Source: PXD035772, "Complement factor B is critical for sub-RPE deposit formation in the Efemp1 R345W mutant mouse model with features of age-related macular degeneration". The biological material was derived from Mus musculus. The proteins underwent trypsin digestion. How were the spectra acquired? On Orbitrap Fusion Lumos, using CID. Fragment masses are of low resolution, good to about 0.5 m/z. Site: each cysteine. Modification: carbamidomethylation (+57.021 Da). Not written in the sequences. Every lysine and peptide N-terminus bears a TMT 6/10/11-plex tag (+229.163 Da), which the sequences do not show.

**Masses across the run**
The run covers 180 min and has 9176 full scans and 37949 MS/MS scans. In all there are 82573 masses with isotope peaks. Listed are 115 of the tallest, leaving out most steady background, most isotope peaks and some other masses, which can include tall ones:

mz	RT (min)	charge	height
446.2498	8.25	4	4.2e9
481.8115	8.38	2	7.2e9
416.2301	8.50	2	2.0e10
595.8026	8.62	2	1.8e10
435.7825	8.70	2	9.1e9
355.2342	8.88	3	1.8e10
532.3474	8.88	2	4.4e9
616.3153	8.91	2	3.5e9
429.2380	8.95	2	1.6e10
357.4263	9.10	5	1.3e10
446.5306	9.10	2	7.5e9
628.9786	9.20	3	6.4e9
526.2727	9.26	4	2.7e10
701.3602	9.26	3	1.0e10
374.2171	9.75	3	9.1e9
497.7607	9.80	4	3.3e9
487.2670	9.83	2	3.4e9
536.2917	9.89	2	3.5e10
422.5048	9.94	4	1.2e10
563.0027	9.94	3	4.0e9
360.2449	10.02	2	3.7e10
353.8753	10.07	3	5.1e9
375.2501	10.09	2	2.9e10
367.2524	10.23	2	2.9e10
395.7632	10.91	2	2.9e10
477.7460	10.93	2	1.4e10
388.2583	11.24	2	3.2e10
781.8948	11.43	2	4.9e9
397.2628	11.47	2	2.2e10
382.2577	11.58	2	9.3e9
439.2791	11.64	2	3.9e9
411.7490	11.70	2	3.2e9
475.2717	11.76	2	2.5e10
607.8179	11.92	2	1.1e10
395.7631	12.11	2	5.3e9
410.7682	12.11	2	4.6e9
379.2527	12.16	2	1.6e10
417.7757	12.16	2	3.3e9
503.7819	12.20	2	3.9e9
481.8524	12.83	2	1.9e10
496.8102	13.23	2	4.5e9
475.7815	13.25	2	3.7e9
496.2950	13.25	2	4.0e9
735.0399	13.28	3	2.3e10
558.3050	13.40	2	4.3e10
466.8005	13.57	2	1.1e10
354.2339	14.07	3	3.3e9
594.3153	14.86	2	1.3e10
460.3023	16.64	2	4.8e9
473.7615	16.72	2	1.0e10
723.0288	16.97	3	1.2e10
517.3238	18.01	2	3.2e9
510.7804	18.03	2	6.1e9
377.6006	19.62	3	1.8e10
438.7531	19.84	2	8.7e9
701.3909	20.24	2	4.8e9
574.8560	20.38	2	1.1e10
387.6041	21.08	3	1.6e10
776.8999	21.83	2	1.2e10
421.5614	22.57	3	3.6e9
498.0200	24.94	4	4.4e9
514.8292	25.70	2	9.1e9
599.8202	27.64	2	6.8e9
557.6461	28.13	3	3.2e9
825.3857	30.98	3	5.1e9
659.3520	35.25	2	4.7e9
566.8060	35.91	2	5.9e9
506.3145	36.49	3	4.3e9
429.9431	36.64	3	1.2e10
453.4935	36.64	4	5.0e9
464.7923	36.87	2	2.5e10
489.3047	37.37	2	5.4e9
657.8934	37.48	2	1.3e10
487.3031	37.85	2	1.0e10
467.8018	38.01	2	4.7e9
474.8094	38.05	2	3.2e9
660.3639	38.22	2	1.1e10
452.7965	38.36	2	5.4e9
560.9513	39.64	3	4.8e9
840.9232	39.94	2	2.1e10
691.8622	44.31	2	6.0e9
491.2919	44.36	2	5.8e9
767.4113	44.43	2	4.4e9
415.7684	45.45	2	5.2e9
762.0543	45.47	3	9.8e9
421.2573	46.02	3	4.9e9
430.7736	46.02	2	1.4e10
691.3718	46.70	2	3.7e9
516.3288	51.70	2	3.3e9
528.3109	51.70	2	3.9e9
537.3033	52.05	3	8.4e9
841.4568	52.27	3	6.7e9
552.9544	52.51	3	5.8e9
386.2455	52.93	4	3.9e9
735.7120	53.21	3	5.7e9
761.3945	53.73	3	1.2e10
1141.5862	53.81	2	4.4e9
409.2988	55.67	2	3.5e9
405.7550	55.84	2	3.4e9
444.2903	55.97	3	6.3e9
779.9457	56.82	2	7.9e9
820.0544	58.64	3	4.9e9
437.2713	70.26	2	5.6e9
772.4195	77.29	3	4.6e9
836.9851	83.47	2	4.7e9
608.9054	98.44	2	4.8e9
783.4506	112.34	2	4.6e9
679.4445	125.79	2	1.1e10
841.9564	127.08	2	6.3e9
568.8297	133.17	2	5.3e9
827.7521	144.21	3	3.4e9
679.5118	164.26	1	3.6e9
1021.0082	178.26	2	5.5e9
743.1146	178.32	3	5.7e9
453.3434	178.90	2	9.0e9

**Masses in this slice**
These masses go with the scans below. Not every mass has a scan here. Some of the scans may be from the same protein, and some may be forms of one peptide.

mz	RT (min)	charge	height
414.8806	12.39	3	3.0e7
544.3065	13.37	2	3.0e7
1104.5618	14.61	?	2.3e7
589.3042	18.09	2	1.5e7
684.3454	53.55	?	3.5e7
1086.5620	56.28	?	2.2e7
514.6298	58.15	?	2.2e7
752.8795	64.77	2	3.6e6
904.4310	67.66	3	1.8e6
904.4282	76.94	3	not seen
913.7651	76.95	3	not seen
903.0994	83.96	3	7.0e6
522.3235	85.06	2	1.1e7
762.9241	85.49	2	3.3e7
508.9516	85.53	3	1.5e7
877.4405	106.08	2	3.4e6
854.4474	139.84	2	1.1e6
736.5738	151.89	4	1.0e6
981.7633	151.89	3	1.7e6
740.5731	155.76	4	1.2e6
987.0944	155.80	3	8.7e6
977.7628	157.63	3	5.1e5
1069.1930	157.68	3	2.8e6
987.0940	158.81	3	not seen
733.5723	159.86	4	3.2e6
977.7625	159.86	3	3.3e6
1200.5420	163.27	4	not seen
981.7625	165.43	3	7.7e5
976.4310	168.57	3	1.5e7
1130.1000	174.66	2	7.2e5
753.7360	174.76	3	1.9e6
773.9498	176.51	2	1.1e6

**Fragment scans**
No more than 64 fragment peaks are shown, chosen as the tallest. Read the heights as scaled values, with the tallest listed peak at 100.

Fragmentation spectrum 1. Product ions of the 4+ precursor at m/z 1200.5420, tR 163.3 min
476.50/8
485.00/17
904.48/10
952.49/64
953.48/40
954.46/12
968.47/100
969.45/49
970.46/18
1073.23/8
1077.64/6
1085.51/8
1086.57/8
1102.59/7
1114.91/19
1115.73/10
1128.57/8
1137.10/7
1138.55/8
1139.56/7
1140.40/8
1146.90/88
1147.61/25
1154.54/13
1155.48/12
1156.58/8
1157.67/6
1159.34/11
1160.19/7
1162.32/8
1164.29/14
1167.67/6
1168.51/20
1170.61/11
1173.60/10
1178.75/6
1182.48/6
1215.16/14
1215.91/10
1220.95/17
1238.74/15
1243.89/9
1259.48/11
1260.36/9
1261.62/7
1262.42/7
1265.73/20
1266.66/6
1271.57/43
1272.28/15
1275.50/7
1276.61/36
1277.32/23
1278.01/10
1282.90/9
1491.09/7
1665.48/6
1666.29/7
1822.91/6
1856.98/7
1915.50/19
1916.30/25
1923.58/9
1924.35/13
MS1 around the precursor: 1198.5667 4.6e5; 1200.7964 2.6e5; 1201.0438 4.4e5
Hits: no confident match

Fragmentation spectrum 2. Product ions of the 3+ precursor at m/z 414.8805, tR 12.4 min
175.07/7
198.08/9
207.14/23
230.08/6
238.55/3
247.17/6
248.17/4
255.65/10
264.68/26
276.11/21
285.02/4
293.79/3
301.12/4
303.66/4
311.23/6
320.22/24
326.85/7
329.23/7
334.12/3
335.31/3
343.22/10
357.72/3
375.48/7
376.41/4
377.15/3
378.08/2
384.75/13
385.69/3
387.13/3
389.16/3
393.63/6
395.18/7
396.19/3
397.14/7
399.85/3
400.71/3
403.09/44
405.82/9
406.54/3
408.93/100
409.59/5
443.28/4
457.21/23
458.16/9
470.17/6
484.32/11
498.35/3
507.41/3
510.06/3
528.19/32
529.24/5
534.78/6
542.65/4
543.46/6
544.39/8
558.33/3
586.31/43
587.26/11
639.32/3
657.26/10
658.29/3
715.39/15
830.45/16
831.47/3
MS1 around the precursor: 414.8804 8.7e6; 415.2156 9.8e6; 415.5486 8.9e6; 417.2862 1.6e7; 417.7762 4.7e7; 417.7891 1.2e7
Hits:
1. INEEDHTR - 99%
Protein: Creatine kinase S-type, mitochondrial (Ckmt2, Q6P8J7)
Assignments:
y1+ 175.07
y2+ 276.11
y3++ 207.14
y4+ 528.19
y4++ 264.68
y5+ 657.26
y5++ 329.23
y6++ 393.63
b1+ 343.22
b2+ 457.21
b3+ 586.31
b4+ 715.39
b5+ 830.45
b6++ 484.32
b7++ 534.78
y3-H2O+ 395.18
y4-H2O++ 255.65
y5-H2O++ 320.22
y6-H2O++ 384.75
a3+ 558.33
precursor-H2O+++ 408.93
b2+ 13C 458.16
y4+ 13C 529.24
b3+ 13C 587.26
y5+ 13C 658.29
b5+ 13C 831.47

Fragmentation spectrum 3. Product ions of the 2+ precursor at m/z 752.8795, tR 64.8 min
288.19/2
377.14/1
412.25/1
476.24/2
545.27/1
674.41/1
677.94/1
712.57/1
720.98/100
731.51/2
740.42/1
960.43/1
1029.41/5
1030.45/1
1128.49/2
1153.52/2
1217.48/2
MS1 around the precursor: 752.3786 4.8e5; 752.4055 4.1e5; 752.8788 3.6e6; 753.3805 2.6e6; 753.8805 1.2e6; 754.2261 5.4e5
Hits:
1. M[+15.9949]VPEEEQELR - 90%
Protein: Retinaldehyde-binding protein 1 (Rlbp1, Q9Z275)
Assignments:
y2+ 288.19
y8+ 1029.41
b1+ 377.14
b2+ 476.24
b6+ 960.43
b8+ 1217.48
y8+ 13C 1030.45

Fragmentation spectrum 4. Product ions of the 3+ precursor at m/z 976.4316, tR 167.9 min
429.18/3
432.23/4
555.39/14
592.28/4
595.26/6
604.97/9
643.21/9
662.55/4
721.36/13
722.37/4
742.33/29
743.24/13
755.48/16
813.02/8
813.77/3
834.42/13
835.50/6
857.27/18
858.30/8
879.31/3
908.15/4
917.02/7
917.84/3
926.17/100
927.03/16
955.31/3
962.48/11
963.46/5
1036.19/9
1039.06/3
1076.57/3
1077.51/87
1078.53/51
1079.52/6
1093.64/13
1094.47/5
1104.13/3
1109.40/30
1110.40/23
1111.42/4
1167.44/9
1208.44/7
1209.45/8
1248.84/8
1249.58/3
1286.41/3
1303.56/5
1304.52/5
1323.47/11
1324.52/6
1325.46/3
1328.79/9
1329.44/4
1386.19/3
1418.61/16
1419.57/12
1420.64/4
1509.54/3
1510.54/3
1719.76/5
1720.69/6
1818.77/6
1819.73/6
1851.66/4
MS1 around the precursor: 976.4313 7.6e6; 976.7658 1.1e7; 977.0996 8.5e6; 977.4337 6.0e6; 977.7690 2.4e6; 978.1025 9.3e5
Hits:
1. QAYEIQDPEDWDVHDDFYCPR - 99%
Protein: Keratocan (Kera, O35367)
Assignments:
y3+ 432.23
y4+ 595.26
y5+ 742.33
y6+ 857.27
y8+ 1109.40
y8++ 555.39
y9+ 1208.44
y9++ 604.97
y10+ 1323.47
y11+ 1509.54
y11++ 755.48
y12++ 813.02
y14++ 926.17
y17++ 1104.13
b3+ 592.28
b4+ 721.36
b5+ 834.42
b6+ 962.48
b7+ 1077.51
b9+ 1303.56
b10+ 1418.61
b12+ 1719.76
b13+ 1818.77
b15++ 1036.19
b16++ 1093.64
b17++ 1167.44
b18++ 1248.84
b19++ 1328.79
y7-NH3+ 955.31
y14-H2O++ 917.02
b4+ 13C 722.37
y5+ 13C 743.24
b5+ 13C 835.50
y6+ 13C 858.30
b6+ 13C 963.46
b7+ 13C 1078.53
y8+ 13C 1110.40
b9+ 13C 1304.52
y10+ 13C 1324.52
b10+ 13C 1419.57
y11+ 13C 1510.54
b12+ 13C 1720.69
b13+ 13C 1819.73

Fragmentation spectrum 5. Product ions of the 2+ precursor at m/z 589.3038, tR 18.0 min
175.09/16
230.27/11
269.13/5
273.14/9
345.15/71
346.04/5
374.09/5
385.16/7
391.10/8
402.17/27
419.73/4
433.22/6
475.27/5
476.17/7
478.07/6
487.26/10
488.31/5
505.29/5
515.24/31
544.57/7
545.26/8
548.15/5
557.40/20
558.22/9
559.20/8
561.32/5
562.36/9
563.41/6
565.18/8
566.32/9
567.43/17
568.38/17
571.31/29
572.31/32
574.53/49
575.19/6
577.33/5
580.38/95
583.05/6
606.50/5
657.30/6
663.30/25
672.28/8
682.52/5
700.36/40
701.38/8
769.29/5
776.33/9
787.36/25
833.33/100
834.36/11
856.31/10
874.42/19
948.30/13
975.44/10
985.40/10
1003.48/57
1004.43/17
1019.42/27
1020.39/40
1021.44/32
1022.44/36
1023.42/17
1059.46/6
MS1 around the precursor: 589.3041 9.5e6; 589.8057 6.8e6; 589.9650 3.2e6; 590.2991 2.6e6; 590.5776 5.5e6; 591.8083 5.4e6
Hits:
1. DGLGQSSER - 99%
Protein: Leucine-rich repeat flightless-interacting protein 1 (Lrrfip1, Q3UZ39)
Assignments:
y1+ 175.09
y3+ 391.10
y4+ 478.07
y6+ 663.30
y7+ 776.33
y8+ 833.33
b1+ 345.15
b2+ 402.17
b3+ 515.24
b4+ 572.31
b5+ 700.36
b6+ 787.36
b7+ 874.42
b8+ 1003.48
b2-NH3+ 385.16
b6-H2O+ 769.29
b7-H2O+ 856.31
b8-H2O+ 985.40
a3+ 487.26
a5+ 672.28
a8+ 975.44
precursor-H2O++ 580.38
b5+ 13C 701.38
y8+ 13C 834.36
b8+ 13C 1004.43

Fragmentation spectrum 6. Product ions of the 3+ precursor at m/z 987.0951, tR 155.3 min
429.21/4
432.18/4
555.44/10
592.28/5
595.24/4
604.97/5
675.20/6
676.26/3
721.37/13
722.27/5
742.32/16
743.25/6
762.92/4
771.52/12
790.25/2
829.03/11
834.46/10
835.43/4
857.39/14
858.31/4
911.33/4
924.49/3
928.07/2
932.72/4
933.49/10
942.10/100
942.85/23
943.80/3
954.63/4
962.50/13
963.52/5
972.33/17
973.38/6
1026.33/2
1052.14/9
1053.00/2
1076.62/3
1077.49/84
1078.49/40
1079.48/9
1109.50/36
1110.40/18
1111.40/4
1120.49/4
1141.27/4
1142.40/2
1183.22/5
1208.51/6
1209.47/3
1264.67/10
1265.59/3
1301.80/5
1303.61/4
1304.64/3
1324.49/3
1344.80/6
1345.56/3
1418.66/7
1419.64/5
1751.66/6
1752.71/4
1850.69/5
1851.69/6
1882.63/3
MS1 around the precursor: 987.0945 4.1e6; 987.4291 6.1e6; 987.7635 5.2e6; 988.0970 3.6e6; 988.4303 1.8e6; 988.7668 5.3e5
Against scan 4, the neutral mass is about 31.99 Da heavier. Shared peaks include scan 4's b10+, y3+, y4+, y5+, y6+, y8++, y9+ and y9++. Shifted by that mass, divided by the ion's charge: that scan's b12+ to 1751.66, b13+ to 1850.69, b15++ to 1052.14, b17++ to 1183.22, b18++ to 1264.67.
Hits:
1. QAYEIQDPEDW[+31.9898]DVHDDFYCPR - 90%
Protein: Keratocan (Kera, O35367)
Assignments:
y3+ 432.18
y4+ 595.24
y5+ 742.32
y6+ 857.39
y7+ 972.33
y8++ 555.44
y9+ 1208.51
y9++ 604.97
y11++ 771.52
y12++ 829.03
y14+ 1882.63
y14++ 942.10
y20++ 1301.80
b3+ 592.28
b4+ 721.37
b5+ 834.46
b6+ 962.50
b7+ 1077.49
b9+ 1303.61
b10+ 1418.66
b12+ 1751.66
b13+ 1850.69
b15++ 1052.14
b17++ 1183.22
b18++ 1264.67
b19++ 1344.80
y8+ or b16++ 1109.50
b4+ 13C 722.27
y5+ 13C 743.25
b5+ 13C 835.43
y6+ 13C 858.31
b6+ 13C 963.52
y7+ 13C 973.38
b7+ 13C 1078.49
y9+ 13C 1209.47
b9+ 13C 1304.64
b10+ 13C 1419.64
b12+ 13C 1752.71
b13+ 13C 1851.69

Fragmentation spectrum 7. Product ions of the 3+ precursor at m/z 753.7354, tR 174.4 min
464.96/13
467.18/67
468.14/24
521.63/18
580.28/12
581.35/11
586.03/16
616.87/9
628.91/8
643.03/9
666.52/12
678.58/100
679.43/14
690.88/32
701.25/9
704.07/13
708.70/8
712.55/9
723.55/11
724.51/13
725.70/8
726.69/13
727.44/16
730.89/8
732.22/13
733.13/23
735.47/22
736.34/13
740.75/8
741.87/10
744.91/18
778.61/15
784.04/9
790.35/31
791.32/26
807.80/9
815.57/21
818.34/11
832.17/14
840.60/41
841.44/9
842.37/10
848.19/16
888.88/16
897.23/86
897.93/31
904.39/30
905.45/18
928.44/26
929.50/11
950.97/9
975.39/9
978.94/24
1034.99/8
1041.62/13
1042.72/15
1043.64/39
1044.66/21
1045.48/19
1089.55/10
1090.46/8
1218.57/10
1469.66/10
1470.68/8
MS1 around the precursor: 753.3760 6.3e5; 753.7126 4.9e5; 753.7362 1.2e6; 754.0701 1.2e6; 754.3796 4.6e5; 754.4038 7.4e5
Hits:
1. VGGGGSGGGLLENANPLIYER - 99%
Protein: Cytosolic iron-sulfur assembly component 2B (Ciao2b, Q9D187)
Assignments:
y3+ 467.18
y4+ 580.28
y6+ 790.35
y7+ 904.39
y8+ 975.39
y9+ 1089.55
y10+ 1218.57
y11++ 666.52
b7+ 701.25
b10+ 928.44
b10++ 464.96
b11+ 1041.62
b12++ 586.03
b13++ 643.03
b14++ 678.58
b15+ 1469.66
b15++ 735.47
b16++ 784.04
b17++ 840.60
b18++ 897.23
b19++ 978.94
y3+ 13C 468.14
y7+ 13C 905.45
b10+ 13C 929.50
y9+ 13C 1090.46
b15+ 13C 1470.68

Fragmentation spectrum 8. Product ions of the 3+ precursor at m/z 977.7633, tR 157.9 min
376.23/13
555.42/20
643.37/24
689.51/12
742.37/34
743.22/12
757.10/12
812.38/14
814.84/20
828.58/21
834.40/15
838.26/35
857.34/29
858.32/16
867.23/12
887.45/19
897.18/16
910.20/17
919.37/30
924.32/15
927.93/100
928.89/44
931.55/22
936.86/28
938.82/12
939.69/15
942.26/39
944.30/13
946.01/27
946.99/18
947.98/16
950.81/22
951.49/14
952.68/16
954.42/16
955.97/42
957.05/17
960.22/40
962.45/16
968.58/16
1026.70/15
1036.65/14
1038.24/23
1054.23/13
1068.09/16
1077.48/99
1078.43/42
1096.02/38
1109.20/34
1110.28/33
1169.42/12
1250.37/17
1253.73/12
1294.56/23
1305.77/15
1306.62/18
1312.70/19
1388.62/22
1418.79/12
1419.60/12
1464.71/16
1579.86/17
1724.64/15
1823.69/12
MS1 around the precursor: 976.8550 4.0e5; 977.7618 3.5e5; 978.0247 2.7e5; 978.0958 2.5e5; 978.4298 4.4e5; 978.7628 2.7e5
Relative to scan 4, the neutral mass is about 4.00 Da heavier. Recurring here: scan 4's b5+, b6+, b7+, b10+, y5+, y6+, y8+ and y8++. Moved by the same mass, divided by the ion's charge: scan 4's b15++ to 1038.24, b17++ to 1169.42, b18++ to 1250.37, y11++ to 757.10, y12++ to 814.84.
Hits:
1. QAYEIQDPEDW[+3.9949]DVHDDFYCPR - 90%
Protein: Keratocan (Kera, O35367)
Assignments:
y5+ 742.37
y6+ 857.34
y8+ 1109.20
y8++ 555.42
y11++ 757.10
y12++ 814.84
y14++ 927.93
b5+ 834.40
b6+ 962.45
b7+ 1077.48
b10+ 1418.79
b15++ 1038.24
b17++ 1169.42
b18++ 1250.37
y7-H2O+ 954.42
y5+ 13C 743.22
y6+ 13C 858.32
b7+ 13C 1078.43
b10+ 13C 1419.60

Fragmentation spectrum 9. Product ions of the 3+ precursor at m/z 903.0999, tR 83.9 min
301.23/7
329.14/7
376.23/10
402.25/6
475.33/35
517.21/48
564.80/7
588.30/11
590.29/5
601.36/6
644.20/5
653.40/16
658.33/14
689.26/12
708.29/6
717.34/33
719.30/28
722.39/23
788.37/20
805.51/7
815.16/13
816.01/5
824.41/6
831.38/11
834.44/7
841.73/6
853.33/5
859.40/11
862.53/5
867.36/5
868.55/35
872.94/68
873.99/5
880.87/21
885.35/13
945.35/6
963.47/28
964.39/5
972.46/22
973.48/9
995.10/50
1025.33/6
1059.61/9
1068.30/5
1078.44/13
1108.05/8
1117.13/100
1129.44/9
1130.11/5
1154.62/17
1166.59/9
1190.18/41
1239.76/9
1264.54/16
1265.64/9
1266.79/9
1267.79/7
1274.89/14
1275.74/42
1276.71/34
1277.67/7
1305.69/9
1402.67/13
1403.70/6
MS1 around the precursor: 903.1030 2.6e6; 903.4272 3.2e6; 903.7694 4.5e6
Hits:
1. VAGGGTAGGDRWEGEDEDEDVK - 99%
Protein: Eukaryotic translation initiation factor 3 subunit J-A (Eif3j1, Q3UGC7) (or a close relative)
Assignments:
y1+ 376.23
y2+ 475.33
y3+ 590.29
y4+ 719.30
y5+ 834.44
y6+ 963.47
y7+ 1078.44
y9+ 1264.54
y12++ 868.55
y20++ 1154.62
y21++ 1190.18
b1+ 329.14
b10+ 972.46
b11++ 564.80
b12++ 658.33
b13++ 722.39
b16++ 872.94
b18++ 995.10
b19++ 1059.61
b20++ 1117.13
b21++ 1166.59
y12-H2O++ 859.40
b20-H2O++ 1108.05
a1+ 301.23
y6+ 13C 964.39
b10+ 13C 973.48
y9+ 13C 1265.64

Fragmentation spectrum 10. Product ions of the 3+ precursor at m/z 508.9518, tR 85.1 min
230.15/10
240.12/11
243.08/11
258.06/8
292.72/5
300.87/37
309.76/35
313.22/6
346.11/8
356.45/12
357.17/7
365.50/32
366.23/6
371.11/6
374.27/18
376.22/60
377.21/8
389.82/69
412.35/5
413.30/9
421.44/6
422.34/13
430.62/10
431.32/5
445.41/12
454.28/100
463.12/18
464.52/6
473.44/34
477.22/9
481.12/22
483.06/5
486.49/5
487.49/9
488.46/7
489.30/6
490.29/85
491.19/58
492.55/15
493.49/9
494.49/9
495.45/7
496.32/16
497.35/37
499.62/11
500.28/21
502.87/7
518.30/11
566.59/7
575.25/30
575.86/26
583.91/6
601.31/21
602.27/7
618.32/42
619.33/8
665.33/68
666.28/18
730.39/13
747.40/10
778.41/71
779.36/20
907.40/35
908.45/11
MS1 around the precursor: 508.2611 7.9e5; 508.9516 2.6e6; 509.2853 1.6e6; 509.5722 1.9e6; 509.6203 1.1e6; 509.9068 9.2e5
Hits:
1. NSSFLEQNK - 99%
Protein: Isoform 4 of Microtubule-associated protein 4 (Map4, P27546-4) (or a close relative)
Assignments:
y1+ 376.22
y2+ 490.29
y3+ 618.32
y3++ 309.76
y4+ 747.40
y4++ 374.27
y5++ 430.62
b4+ 665.33
b5+ 778.41
b5++ 389.82
b6+ 907.40
b6++ 454.28
b8++ 575.25
y3-NH3+ 601.31
y4-NH3+ 730.39
b3-H2O+ 500.28
b6-H2O++ 445.41
b3+ or b7++ 518.30
y1+ 13C 377.21
y3-NH3+ 13C 602.27
y3+ 13C 619.33
b4+ 13C 666.28
b5+ 13C 779.36
b6+ 13C 908.45

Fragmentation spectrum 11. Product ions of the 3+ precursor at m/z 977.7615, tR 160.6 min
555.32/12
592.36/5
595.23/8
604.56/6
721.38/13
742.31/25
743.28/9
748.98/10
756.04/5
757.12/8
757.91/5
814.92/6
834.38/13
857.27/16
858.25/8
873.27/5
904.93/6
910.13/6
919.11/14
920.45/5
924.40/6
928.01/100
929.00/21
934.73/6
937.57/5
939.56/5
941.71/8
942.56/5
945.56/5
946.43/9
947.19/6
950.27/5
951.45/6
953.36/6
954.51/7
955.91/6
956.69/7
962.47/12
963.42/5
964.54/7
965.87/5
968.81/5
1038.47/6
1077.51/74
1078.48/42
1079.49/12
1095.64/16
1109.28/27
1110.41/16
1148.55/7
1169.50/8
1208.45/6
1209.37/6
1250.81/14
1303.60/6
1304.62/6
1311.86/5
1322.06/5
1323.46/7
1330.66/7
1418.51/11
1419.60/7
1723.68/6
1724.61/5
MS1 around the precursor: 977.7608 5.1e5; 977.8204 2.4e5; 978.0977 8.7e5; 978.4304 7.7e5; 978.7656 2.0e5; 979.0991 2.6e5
The same precursor as scan 8, but 3 min later. The peaks in common include that scan's b18++, y5+, y6+, y8+, y8++, y11++, y12++ and y14++.
Hits:
1. QAYEIQDPEDW[+3.9949]DVHDDFYCPR - 90%
Protein: Keratocan (Kera, O35367)
Assignments:
y4+ 595.23
y5+ 742.31
y6+ 857.27
y8+ 1109.28
y8++ 555.32
y9+ 1208.45
y10+ 1323.46
y11++ 757.12
y12++ 814.92
y14++ 928.01
b3+ 592.36
b4+ 721.38
b5+ 834.38
b6+ 962.47
b7+ 1077.51
b9+ 1303.60
b10+ 1418.51
b12+ 1723.68
b16++ 1095.64
b17++ 1169.50
b18++ 1250.81
b19++ 1330.66
y5+ 13C 743.28
y6+ 13C 858.25
b6+ 13C 963.42
b7+ 13C 1078.48
y8+ 13C 1110.41
b9+ 13C 1304.62
b10+ 13C 1419.60
b12+ 13C 1724.61

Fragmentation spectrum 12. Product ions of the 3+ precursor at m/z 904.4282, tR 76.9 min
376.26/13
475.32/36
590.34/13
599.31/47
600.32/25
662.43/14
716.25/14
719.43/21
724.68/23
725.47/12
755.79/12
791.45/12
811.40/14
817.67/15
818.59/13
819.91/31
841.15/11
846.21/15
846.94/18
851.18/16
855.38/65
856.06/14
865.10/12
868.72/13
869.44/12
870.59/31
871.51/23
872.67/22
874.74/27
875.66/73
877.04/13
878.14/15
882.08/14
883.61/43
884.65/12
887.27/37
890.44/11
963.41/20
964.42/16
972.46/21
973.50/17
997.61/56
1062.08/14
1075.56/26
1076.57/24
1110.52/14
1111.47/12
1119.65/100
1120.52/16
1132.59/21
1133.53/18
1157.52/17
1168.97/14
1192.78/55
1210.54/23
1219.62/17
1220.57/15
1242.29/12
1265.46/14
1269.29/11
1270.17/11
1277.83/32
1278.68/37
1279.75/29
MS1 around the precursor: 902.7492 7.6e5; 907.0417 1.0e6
Hits:
1. VAGGGTAGGDRW[+3.9949]EGEDEDEDVK - 40%
2. something else - 60%
Protein: Eukaryotic translation initiation factor 3 subunit J-A (Eif3j1, Q3UGC7) (or a close relative), if the peptide is right
Assignments:
y1+ 376.26
y2+ 475.32
y3+ 590.34
y4+ 719.43
y6+ 963.41
y12++ 870.59
b10+ 972.46
b13++ 724.68
b15++ 817.67
b16++ 874.74
b21++ 1168.97

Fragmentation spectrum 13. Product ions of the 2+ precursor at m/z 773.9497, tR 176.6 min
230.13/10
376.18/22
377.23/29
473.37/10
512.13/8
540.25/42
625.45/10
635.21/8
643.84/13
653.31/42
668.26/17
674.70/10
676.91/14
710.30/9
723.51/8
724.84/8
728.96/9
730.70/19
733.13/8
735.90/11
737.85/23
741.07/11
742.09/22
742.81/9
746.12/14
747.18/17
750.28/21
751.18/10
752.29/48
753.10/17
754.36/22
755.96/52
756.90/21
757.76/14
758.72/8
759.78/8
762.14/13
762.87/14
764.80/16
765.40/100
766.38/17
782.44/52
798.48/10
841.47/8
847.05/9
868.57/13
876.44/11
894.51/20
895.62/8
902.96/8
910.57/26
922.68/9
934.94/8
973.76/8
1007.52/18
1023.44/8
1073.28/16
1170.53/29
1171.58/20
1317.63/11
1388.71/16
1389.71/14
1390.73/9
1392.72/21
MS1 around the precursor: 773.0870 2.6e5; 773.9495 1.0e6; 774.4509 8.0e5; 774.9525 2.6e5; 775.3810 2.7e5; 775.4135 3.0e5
Hits:
1. FYLEP[+15.9949]YLK - 70%
2. something else - 30%
Protein: Cytochrome b-c1 complex subunit 7 (Uqcrb, Q9D855), if the peptide is right
Assignments:
y1+ 376.18
y4+ 765.40
y5+ 894.51
y6+ 1007.52
y7+ 1170.53
b1+ 377.23
b2+ 540.25
b3+ 653.31
b4+ 782.44
y5-H2O+ 876.44
a3+ 625.45
a4+ 754.36
precursor-H2O++ 764.80
y4+ 13C 766.38
y5+ 13C 895.62

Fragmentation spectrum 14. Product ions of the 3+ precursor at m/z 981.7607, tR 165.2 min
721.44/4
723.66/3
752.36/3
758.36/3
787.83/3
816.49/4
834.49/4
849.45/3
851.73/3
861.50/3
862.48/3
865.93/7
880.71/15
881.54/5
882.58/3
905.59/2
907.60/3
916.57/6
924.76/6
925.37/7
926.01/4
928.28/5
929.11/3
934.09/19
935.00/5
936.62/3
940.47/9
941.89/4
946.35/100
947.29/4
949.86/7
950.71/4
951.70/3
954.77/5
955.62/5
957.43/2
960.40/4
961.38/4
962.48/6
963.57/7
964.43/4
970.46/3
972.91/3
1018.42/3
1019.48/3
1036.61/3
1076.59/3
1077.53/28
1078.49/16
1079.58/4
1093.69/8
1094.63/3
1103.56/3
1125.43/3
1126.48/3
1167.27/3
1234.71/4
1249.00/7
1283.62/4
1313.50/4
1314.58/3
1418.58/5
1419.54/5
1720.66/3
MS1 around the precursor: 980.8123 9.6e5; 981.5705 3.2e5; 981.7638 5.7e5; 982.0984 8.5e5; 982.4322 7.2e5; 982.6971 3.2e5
Hits:
1. QAYEIQDPEDWDVHDDFYCP[+15.9949]R - 35%
2. something else - 65%
Protein: Keratocan (Kera, O35367), if the peptide is right
Assignments:
y5+ 758.36
y8+ 1125.43
y14++ 934.09
b4+ 721.44
b5+ 834.49
b6+ 962.48
b7+ 1077.53
b10+ 1418.58
b5-H2O+ 816.49
b7+ 13C 1078.49
b10+ 13C 1419.54

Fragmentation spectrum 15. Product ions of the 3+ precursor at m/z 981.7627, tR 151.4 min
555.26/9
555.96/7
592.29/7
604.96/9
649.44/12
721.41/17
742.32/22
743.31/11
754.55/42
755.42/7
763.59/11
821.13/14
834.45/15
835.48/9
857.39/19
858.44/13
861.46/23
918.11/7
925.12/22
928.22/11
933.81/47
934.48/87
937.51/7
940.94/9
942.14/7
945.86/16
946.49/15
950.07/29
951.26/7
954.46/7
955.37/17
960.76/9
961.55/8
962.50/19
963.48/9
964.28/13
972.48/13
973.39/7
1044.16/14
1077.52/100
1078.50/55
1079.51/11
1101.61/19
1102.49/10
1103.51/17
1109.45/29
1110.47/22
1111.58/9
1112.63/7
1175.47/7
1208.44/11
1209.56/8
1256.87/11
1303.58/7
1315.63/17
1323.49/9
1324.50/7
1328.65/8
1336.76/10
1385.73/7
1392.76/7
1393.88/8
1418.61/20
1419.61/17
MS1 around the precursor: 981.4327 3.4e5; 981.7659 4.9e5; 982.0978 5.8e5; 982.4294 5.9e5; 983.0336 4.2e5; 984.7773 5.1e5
Compared with scan 4, the neutral mass is about 15.99 Da heavier. Recurring here: that scan's b10+, y5+, y6+, y8+, y8++, y9+, y9++ and y10+. Shifted by that mass, divided by the ion's charge: that scan's b15++ to 1044.16, b16++ to 1101.61, b17++ to 1175.47, b18++ to 1256.87, b19++ to 1336.76.
Hits:
1. QAYEIQDPEDW[+15.9949]DVHDDFYCPR - 85%
2. something else - 15%
Protein: Keratocan (Kera, O35367)
Assignments:
y5+ 742.32
y6+ 857.39
y7+ 972.48
y8+ 1109.45
y8++ 555.26
y9+ 1208.44
y9++ 604.96
y10+ 1323.49
y11++ 763.59
y12++ 821.13
y14++ 933.81
b3+ 592.29
b4+ 721.41
b5+ 834.45
b6+ 962.50
b7+ 1077.52
b9+ 1303.58
b10+ 1418.61
b13++ 918.11
b15++ 1044.16
b16++ 1101.61
b17++ 1175.47
b18++ 1256.87
b19++ 1336.76
y7-H2O+ 954.46
y7-NH3+ 955.37
y5+ 13C 743.31
b5+ 13C 835.48
y6+ 13C 858.44
b6+ 13C 963.48
y7+ 13C 973.39
b7+ 13C 1078.50
y8+ 13C 1110.47
y9+ 13C 1209.56
y10+ 13C 1324.50
b10+ 13C 1419.61

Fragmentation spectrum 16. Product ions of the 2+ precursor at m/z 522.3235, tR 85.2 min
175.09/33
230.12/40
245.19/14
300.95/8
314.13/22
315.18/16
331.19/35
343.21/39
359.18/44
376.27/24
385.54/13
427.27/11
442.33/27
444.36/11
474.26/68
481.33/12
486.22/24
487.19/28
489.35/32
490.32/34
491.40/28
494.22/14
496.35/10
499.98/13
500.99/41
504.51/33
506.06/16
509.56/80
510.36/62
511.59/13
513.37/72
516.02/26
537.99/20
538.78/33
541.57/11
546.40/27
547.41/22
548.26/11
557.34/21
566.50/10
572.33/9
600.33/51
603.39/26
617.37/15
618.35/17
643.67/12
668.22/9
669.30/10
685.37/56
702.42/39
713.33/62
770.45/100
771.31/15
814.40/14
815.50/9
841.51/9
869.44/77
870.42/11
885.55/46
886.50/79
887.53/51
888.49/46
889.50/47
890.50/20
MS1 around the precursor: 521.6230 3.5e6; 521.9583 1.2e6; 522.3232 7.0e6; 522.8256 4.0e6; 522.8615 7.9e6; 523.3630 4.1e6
Hits:
1. EQLLGVR - 98%
Protein: Hexokinase HKDC1 (Hkdc1, Q91W97)
Assignments:
y1+ 175.09
y4+ 444.36
y5+ 557.34
y6+ 685.37
y6++ 343.21
b1+ 359.18
b2+ 487.19
b3+ 600.33
b4+ 713.33
b5+ 770.45
b6+ 869.44
y3-NH3+ 314.13
y4-NH3+ 427.27
a3+ 572.33
a6+ 841.51
y3+ or a1+ 331.19
precursor-H2O++ 513.37
b5+ 13C 771.31
b6+ 13C 870.42

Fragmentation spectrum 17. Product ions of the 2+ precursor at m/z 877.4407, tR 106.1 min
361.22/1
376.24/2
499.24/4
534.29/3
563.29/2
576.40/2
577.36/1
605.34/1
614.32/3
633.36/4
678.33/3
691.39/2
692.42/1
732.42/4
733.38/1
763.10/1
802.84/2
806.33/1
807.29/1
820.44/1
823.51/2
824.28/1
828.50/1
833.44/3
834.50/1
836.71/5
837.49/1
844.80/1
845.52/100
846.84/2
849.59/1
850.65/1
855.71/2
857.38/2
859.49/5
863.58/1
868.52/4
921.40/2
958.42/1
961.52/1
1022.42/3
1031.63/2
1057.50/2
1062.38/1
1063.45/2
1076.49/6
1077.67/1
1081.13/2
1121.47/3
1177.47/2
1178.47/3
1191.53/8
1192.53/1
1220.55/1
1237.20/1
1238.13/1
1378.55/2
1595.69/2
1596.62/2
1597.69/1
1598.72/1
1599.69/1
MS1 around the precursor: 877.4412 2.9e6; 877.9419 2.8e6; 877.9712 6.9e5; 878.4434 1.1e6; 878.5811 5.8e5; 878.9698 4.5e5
Hits:
1. NW[+3.9949]VVTGADDM[+15.9949]QIR - 90%
Protein: Coatomer subunit beta' (Copb2, O55029)
Assignments:
y4+ 563.29
y5+ 678.33
y9+ 1022.42
y10+ 1121.47
b2+ 534.29
b3+ 633.36
b4+ 732.42
b5+ 833.44
b8+ 1076.49
b9+ 1191.53
precursor-H2O++ 868.52
b4+ 13C 733.38
b5+ 13C 834.50
b8+ 13C 1077.67
b9+ 13C 1192.53

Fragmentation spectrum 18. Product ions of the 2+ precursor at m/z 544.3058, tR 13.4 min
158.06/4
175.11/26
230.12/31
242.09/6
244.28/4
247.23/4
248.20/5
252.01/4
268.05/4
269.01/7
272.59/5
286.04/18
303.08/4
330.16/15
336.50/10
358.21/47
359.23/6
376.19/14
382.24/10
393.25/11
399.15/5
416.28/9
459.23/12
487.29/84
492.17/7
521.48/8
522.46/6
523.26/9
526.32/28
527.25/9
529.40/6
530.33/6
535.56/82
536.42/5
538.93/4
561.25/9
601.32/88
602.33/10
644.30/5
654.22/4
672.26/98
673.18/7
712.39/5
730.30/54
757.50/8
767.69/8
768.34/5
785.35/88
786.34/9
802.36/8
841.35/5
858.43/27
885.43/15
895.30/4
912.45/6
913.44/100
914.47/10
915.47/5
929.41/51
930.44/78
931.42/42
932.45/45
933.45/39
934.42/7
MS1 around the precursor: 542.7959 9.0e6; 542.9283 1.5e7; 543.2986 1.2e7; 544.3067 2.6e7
Hits:
1. QEGQLQR - 99%
Protein: Coiled-coil domain-containing protein 177 (Ccdc177, Q3UHB8)
Assignments:
y1+ 175.11
y2+ 303.08
y3+ 416.28
y4++ 272.59
y5+ 601.32
y6+ 730.30
b1+ 358.21
b2+ 487.29
b4+ 672.26
b5+ 785.35
b6+ 913.44
y1-NH3+ 158.06
y2-NH3+ 286.04
y3-NH3+ 399.15
y6-H2O+ 712.39
b4-H2O+ 654.22
b5-NH3+ 768.34
a1+ 330.16
a2+ 459.23
a4+ 644.30
a5+ 757.50
a6+ 885.43
b3-H2O+ or y4-H2O+ 526.32
precursor-H2O++ 535.56
b1+ 13C 359.23
y5+ 13C 602.33
b4+ 13C 673.18
b5+ 13C 786.34
b6+ 13C 914.47

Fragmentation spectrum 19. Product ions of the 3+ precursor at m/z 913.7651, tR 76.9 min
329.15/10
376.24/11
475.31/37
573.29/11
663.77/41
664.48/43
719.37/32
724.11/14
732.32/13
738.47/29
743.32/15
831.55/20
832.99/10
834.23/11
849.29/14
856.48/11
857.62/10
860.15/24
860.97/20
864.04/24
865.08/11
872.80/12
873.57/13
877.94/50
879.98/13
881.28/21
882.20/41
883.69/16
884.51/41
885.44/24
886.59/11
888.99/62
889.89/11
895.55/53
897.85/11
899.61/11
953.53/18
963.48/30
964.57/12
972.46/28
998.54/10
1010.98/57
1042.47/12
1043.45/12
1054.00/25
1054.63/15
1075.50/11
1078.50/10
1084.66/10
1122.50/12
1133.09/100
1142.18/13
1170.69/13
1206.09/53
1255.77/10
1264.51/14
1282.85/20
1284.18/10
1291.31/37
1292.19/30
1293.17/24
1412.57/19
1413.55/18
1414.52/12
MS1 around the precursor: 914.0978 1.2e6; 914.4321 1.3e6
Against scan 9, the neutral mass is about 32.00 Da heavier. Shared peaks include that scan's b10+, y1+, y2+, y4+, y5+, y6+, y7+ and y9+. Shifted by that mass, divided by the ion's charge: that scan's b13++ to 738.47, b16++ to 888.99, b18++ to 1010.98, b19++ to 1075.50, b20++ to 1133.09.
Hits:
1. VAGGGTAGGDRW[+31.9898]EGEDEDEDVK - 85%
2. something else - 15%
Protein: Eukaryotic translation initiation factor 3 subunit J-A (Eif3j1, Q3UGC7) (or a close relative)
Assignments:
y1+ 376.24
y2+ 475.31
y4+ 719.37
y5+ 834.23
y6+ 963.48
y7+ 1078.50
y9+ 1264.51
y12++ 884.51
y19++ 1142.18
y20++ 1170.69
y21++ 1206.09
b1+ 329.15
b7+ 743.32
b10+ 972.46
b13++ 738.47
b15++ 831.55
b16++ 888.99
b17++ 953.53
b18++ 1010.98
b19++ 1075.50
b20++ 1133.09
y3-NH3+ 573.29
b16-H2O++ 879.98
y6+ 13C 964.57

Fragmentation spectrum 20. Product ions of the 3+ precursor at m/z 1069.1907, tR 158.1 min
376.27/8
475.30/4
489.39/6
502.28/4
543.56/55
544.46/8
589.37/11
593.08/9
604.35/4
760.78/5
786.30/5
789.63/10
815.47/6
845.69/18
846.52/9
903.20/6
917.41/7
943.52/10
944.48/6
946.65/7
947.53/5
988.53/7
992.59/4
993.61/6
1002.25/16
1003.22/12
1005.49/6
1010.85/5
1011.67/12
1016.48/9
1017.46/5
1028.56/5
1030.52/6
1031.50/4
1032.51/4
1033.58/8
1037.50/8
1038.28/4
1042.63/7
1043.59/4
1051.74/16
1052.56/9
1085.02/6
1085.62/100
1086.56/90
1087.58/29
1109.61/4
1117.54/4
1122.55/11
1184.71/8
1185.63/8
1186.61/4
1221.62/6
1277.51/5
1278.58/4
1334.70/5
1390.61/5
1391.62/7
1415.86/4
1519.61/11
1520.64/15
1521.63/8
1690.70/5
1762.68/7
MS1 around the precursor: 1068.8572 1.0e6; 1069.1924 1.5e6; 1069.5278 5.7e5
Hits:
1. ASNSPEQSSCLEGLDSEVPGPTEDLK at M+1 - 55%
2. ASNSPEQ[+0.9840]SSCLEGLDSEVPGPTEDLK - 30%
3. something else - 15%
Protein: Leucine-rich repeat flightless-interacting protein 1 (Lrrfip1, Q3UZ39)
Assignments for the leading candidate:
y1+ 376.27
y2+ 489.39
y3+ 604.35
y7+ 988.53
y8+ 1085.62
y8++ 543.56
y9+ 1184.71
y9++ 593.08
b3+ 502.28
b4+ 589.37
b6+ 815.47
b7+ 943.52
b8+ 1030.52
b9+ 1117.54
b10+ 1277.51
b11+ 1390.61
b12+ 1519.61
b14++ 845.69
b16++ 946.65
y19-H2O++ 1122.55
b17-H2O++ 1002.25
b18-H2O++ 1051.74
b7+ 13C 944.48
b8+ 13C 1031.50
b10+ 13C 1278.58

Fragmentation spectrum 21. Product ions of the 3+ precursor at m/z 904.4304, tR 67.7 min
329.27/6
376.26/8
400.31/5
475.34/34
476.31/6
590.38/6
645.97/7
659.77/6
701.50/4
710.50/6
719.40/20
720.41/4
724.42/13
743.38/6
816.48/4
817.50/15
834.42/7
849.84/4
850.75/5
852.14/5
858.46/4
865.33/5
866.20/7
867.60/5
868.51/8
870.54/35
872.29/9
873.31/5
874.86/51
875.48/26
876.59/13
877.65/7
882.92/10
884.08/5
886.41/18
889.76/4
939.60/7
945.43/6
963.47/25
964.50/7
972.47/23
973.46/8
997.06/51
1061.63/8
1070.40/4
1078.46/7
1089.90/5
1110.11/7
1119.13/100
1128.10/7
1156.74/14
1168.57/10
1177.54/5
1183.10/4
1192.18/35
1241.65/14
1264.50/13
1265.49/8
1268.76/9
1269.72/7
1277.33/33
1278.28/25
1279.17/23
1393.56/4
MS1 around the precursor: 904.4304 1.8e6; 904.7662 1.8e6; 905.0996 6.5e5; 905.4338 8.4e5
Relative to scan 9, the neutral mass is about 3.99 Da heavier. The peaks in common include that scan's y1+, y2+, y3+, y4+, y5+, y6+, y7+ and y9+. Shifted by that mass, divided by the ion's charge: scan 9's b13++ to 724.42, b16++ to 874.86, b18++ to 997.06, b19++ to 1061.63, b20++ to 1119.13.
Hits:
1. VAGGGTAGGDRW[+3.9949]EGEDEDEDVK - 85%
2. something else - 15%
Protein: Eukaryotic translation initiation factor 3 subunit J-A (Eif3j1, Q3UGC7) (or a close relative)
Assignments:
y1+ 376.26
y2+ 475.34
y3+ 590.38
y4+ 719.40
y5+ 834.42
y6+ 963.47
y7+ 1078.46
y9+ 1264.50
y10+ 1393.56
y12++ 870.54
y19++ 1128.10
y20++ 1156.74
y21++ 1192.18
b1+ 329.27
b2+ 400.31
b7+ 743.38
b10+ 972.47
b12++ 659.77
b13++ 724.42
b15++ 817.50
b16++ 874.86
b17++ 939.60
b18++ 997.06
b19++ 1061.63
b20++ 1119.13
b21++ 1168.57
y5-H2O+ 816.48
y6-H2O+ 945.43
y21-H2O++ 1183.10
y2+ 13C 476.31
y4+ 13C 720.41
y6+ 13C 964.50
b10+ 13C 973.46
y9+ 13C 1265.49

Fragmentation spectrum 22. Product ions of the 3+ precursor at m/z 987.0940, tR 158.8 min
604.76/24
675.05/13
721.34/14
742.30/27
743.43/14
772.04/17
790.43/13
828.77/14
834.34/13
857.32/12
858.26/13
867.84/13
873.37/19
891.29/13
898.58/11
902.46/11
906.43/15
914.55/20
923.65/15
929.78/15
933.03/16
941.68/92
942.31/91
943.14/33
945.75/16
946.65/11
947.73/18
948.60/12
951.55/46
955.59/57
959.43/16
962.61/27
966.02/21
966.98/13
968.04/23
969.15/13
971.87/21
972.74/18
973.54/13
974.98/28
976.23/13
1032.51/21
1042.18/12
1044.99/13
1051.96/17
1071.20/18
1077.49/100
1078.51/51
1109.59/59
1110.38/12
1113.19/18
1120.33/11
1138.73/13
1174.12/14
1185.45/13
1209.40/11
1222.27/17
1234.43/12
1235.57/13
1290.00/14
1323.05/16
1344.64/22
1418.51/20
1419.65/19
The same precursor as scan 6, but 4 min later. Recurring here: scan 6's b6+, b7+, b15++, b19++, y5+, y6+, y12++ and y14++.
Hits:
1. QAYEIQDPEDW[+31.9898]DVHDDFYCPR - 85%
2. something else - 15%
Protein: Keratocan (Kera, O35367)
Assignments:
y5+ 742.30
y6+ 857.32
y12++ 828.77
y14++ 941.68
y17++ 1120.33
b4+ 721.34
b5+ 834.34
b6+ 962.61
b7+ 1077.49
b15++ 1051.96
b19++ 1344.64
y8+ or b16++ 1109.59
y5+ 13C 743.43
b7+ 13C 1078.51

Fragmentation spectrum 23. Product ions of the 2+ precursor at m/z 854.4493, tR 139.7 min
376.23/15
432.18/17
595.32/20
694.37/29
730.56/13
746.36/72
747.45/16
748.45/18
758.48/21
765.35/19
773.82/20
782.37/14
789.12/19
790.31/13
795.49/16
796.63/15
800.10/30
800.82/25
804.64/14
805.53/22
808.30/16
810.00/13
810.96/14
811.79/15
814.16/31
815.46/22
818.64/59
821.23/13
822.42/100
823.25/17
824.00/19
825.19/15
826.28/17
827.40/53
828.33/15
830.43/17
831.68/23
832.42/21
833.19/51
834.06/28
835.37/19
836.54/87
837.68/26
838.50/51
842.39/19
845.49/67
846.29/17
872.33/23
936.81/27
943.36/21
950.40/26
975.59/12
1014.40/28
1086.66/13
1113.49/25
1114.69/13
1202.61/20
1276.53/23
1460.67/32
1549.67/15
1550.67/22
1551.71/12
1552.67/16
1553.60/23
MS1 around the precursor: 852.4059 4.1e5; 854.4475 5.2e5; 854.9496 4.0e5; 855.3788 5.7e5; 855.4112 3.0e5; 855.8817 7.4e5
Hits:
1. W[+15.9949]YYNAAGFNK - 90%
Protein: Cytochrome b-c1 complex subunit 7 (Uqcrb, Q9D855)
Assignments:
y1+ 376.23
y4+ 694.37
y5+ 765.35
y6+ 836.54
y7+ 950.40
y8+ 1113.49
y9+ 1276.53
b1+ 432.18
b2+ 595.32
b4+ 872.33
b5+ 943.36
b6+ 1014.40
precursor-H2O++ 845.49
y6+ 13C 837.68

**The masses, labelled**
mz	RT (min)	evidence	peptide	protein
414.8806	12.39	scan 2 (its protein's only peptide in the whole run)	INEEDHTR	Ckmt2 (rests on one peptide)
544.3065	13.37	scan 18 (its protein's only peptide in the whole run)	QEGQLQR	Ccdc177 (rests on one peptide)
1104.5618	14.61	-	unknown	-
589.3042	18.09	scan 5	DGLGQSSER	Lrrfip1
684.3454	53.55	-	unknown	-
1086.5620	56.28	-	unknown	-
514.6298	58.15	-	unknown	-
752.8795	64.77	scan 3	M[+15.9949]VPEEEQELR	Rlbp1
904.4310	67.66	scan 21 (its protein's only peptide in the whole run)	VAGGGTAGGDRW[+3.9949]EGEDEDEDVK	Eif3j1 (or a close relative) (rests on one peptide)
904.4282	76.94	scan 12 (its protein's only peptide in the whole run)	VAGGGTAGGDRW[+3.9949]EGEDEDEDVK (only a guess)	Eif3j1 (or a close relative), if the peptide is right (rests on one peptide)
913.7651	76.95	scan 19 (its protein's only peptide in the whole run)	VAGGGTAGGDRW[+31.9898]EGEDEDEDVK	Eif3j1 (or a close relative) (rests on one peptide)
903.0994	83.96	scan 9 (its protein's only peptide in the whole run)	VAGGGTAGGDRWEGEDEDEDVK	Eif3j1 (or a close relative) (rests on one peptide)
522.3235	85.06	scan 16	EQLLGVR	Hkdc1
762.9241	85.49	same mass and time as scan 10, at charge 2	NSSFLEQNK	Map4 (or a close relative)
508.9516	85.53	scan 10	NSSFLEQNK	Map4 (or a close relative)
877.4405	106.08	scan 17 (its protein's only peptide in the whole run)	NW[+3.9949]VVTGADDM[+15.9949]QIR	Copb2 (rests on one peptide)
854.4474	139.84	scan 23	W[+15.9949]YYNAAGFNK	Uqcrb
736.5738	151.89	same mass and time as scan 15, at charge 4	QAYEIQDPEDW[+15.9949]DVHDDFYCPR	Kera
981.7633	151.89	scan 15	QAYEIQDPEDW[+15.9949]DVHDDFYCPR	Kera
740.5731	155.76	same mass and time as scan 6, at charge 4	QAYEIQDPEDW[+31.9898]DVHDDFYCPR	Kera
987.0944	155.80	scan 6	QAYEIQDPEDW[+31.9898]DVHDDFYCPR	Kera
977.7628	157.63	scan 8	QAYEIQDPEDW[+3.9949]DVHDDFYCPR	Kera
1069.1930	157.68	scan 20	ASNSPEQSSCLEGLDSEVPGPTEDLK at M+1 (uncertain)	Lrrfip1
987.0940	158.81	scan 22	QAYEIQDPEDW[+31.9898]DVHDDFYCPR	Kera
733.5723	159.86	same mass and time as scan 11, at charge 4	QAYEIQDPEDW[+3.9949]DVHDDFYCPR	Kera
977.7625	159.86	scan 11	QAYEIQDPEDW[+3.9949]DVHDDFYCPR	Kera
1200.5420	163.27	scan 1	unknown	-
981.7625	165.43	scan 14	QAYEIQDPEDWDVHDDFYCP[+15.9949]R (only a guess)	Kera, if the peptide is right
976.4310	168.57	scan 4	QAYEIQDPEDWDVHDDFYCPR	Kera
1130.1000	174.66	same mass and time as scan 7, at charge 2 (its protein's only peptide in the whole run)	VGGGGSGGGLLENANPLIYER	Ciao2b (rests on one peptide)
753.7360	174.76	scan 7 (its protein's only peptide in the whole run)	VGGGGSGGGLLENANPLIYER	Ciao2b (rests on one peptide)
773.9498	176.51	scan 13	FYLEP[+15.9949]YLK (uncertain)	Uqcrb, if the peptide is right

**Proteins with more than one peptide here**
- Scans 5 and 20: 2 peptides of Leucine-rich repeat flightless-interacting protein 1 (Lrrfip1, Q3UZ39). These scans cover residues 345-370 and 447-455 of its 729 residues.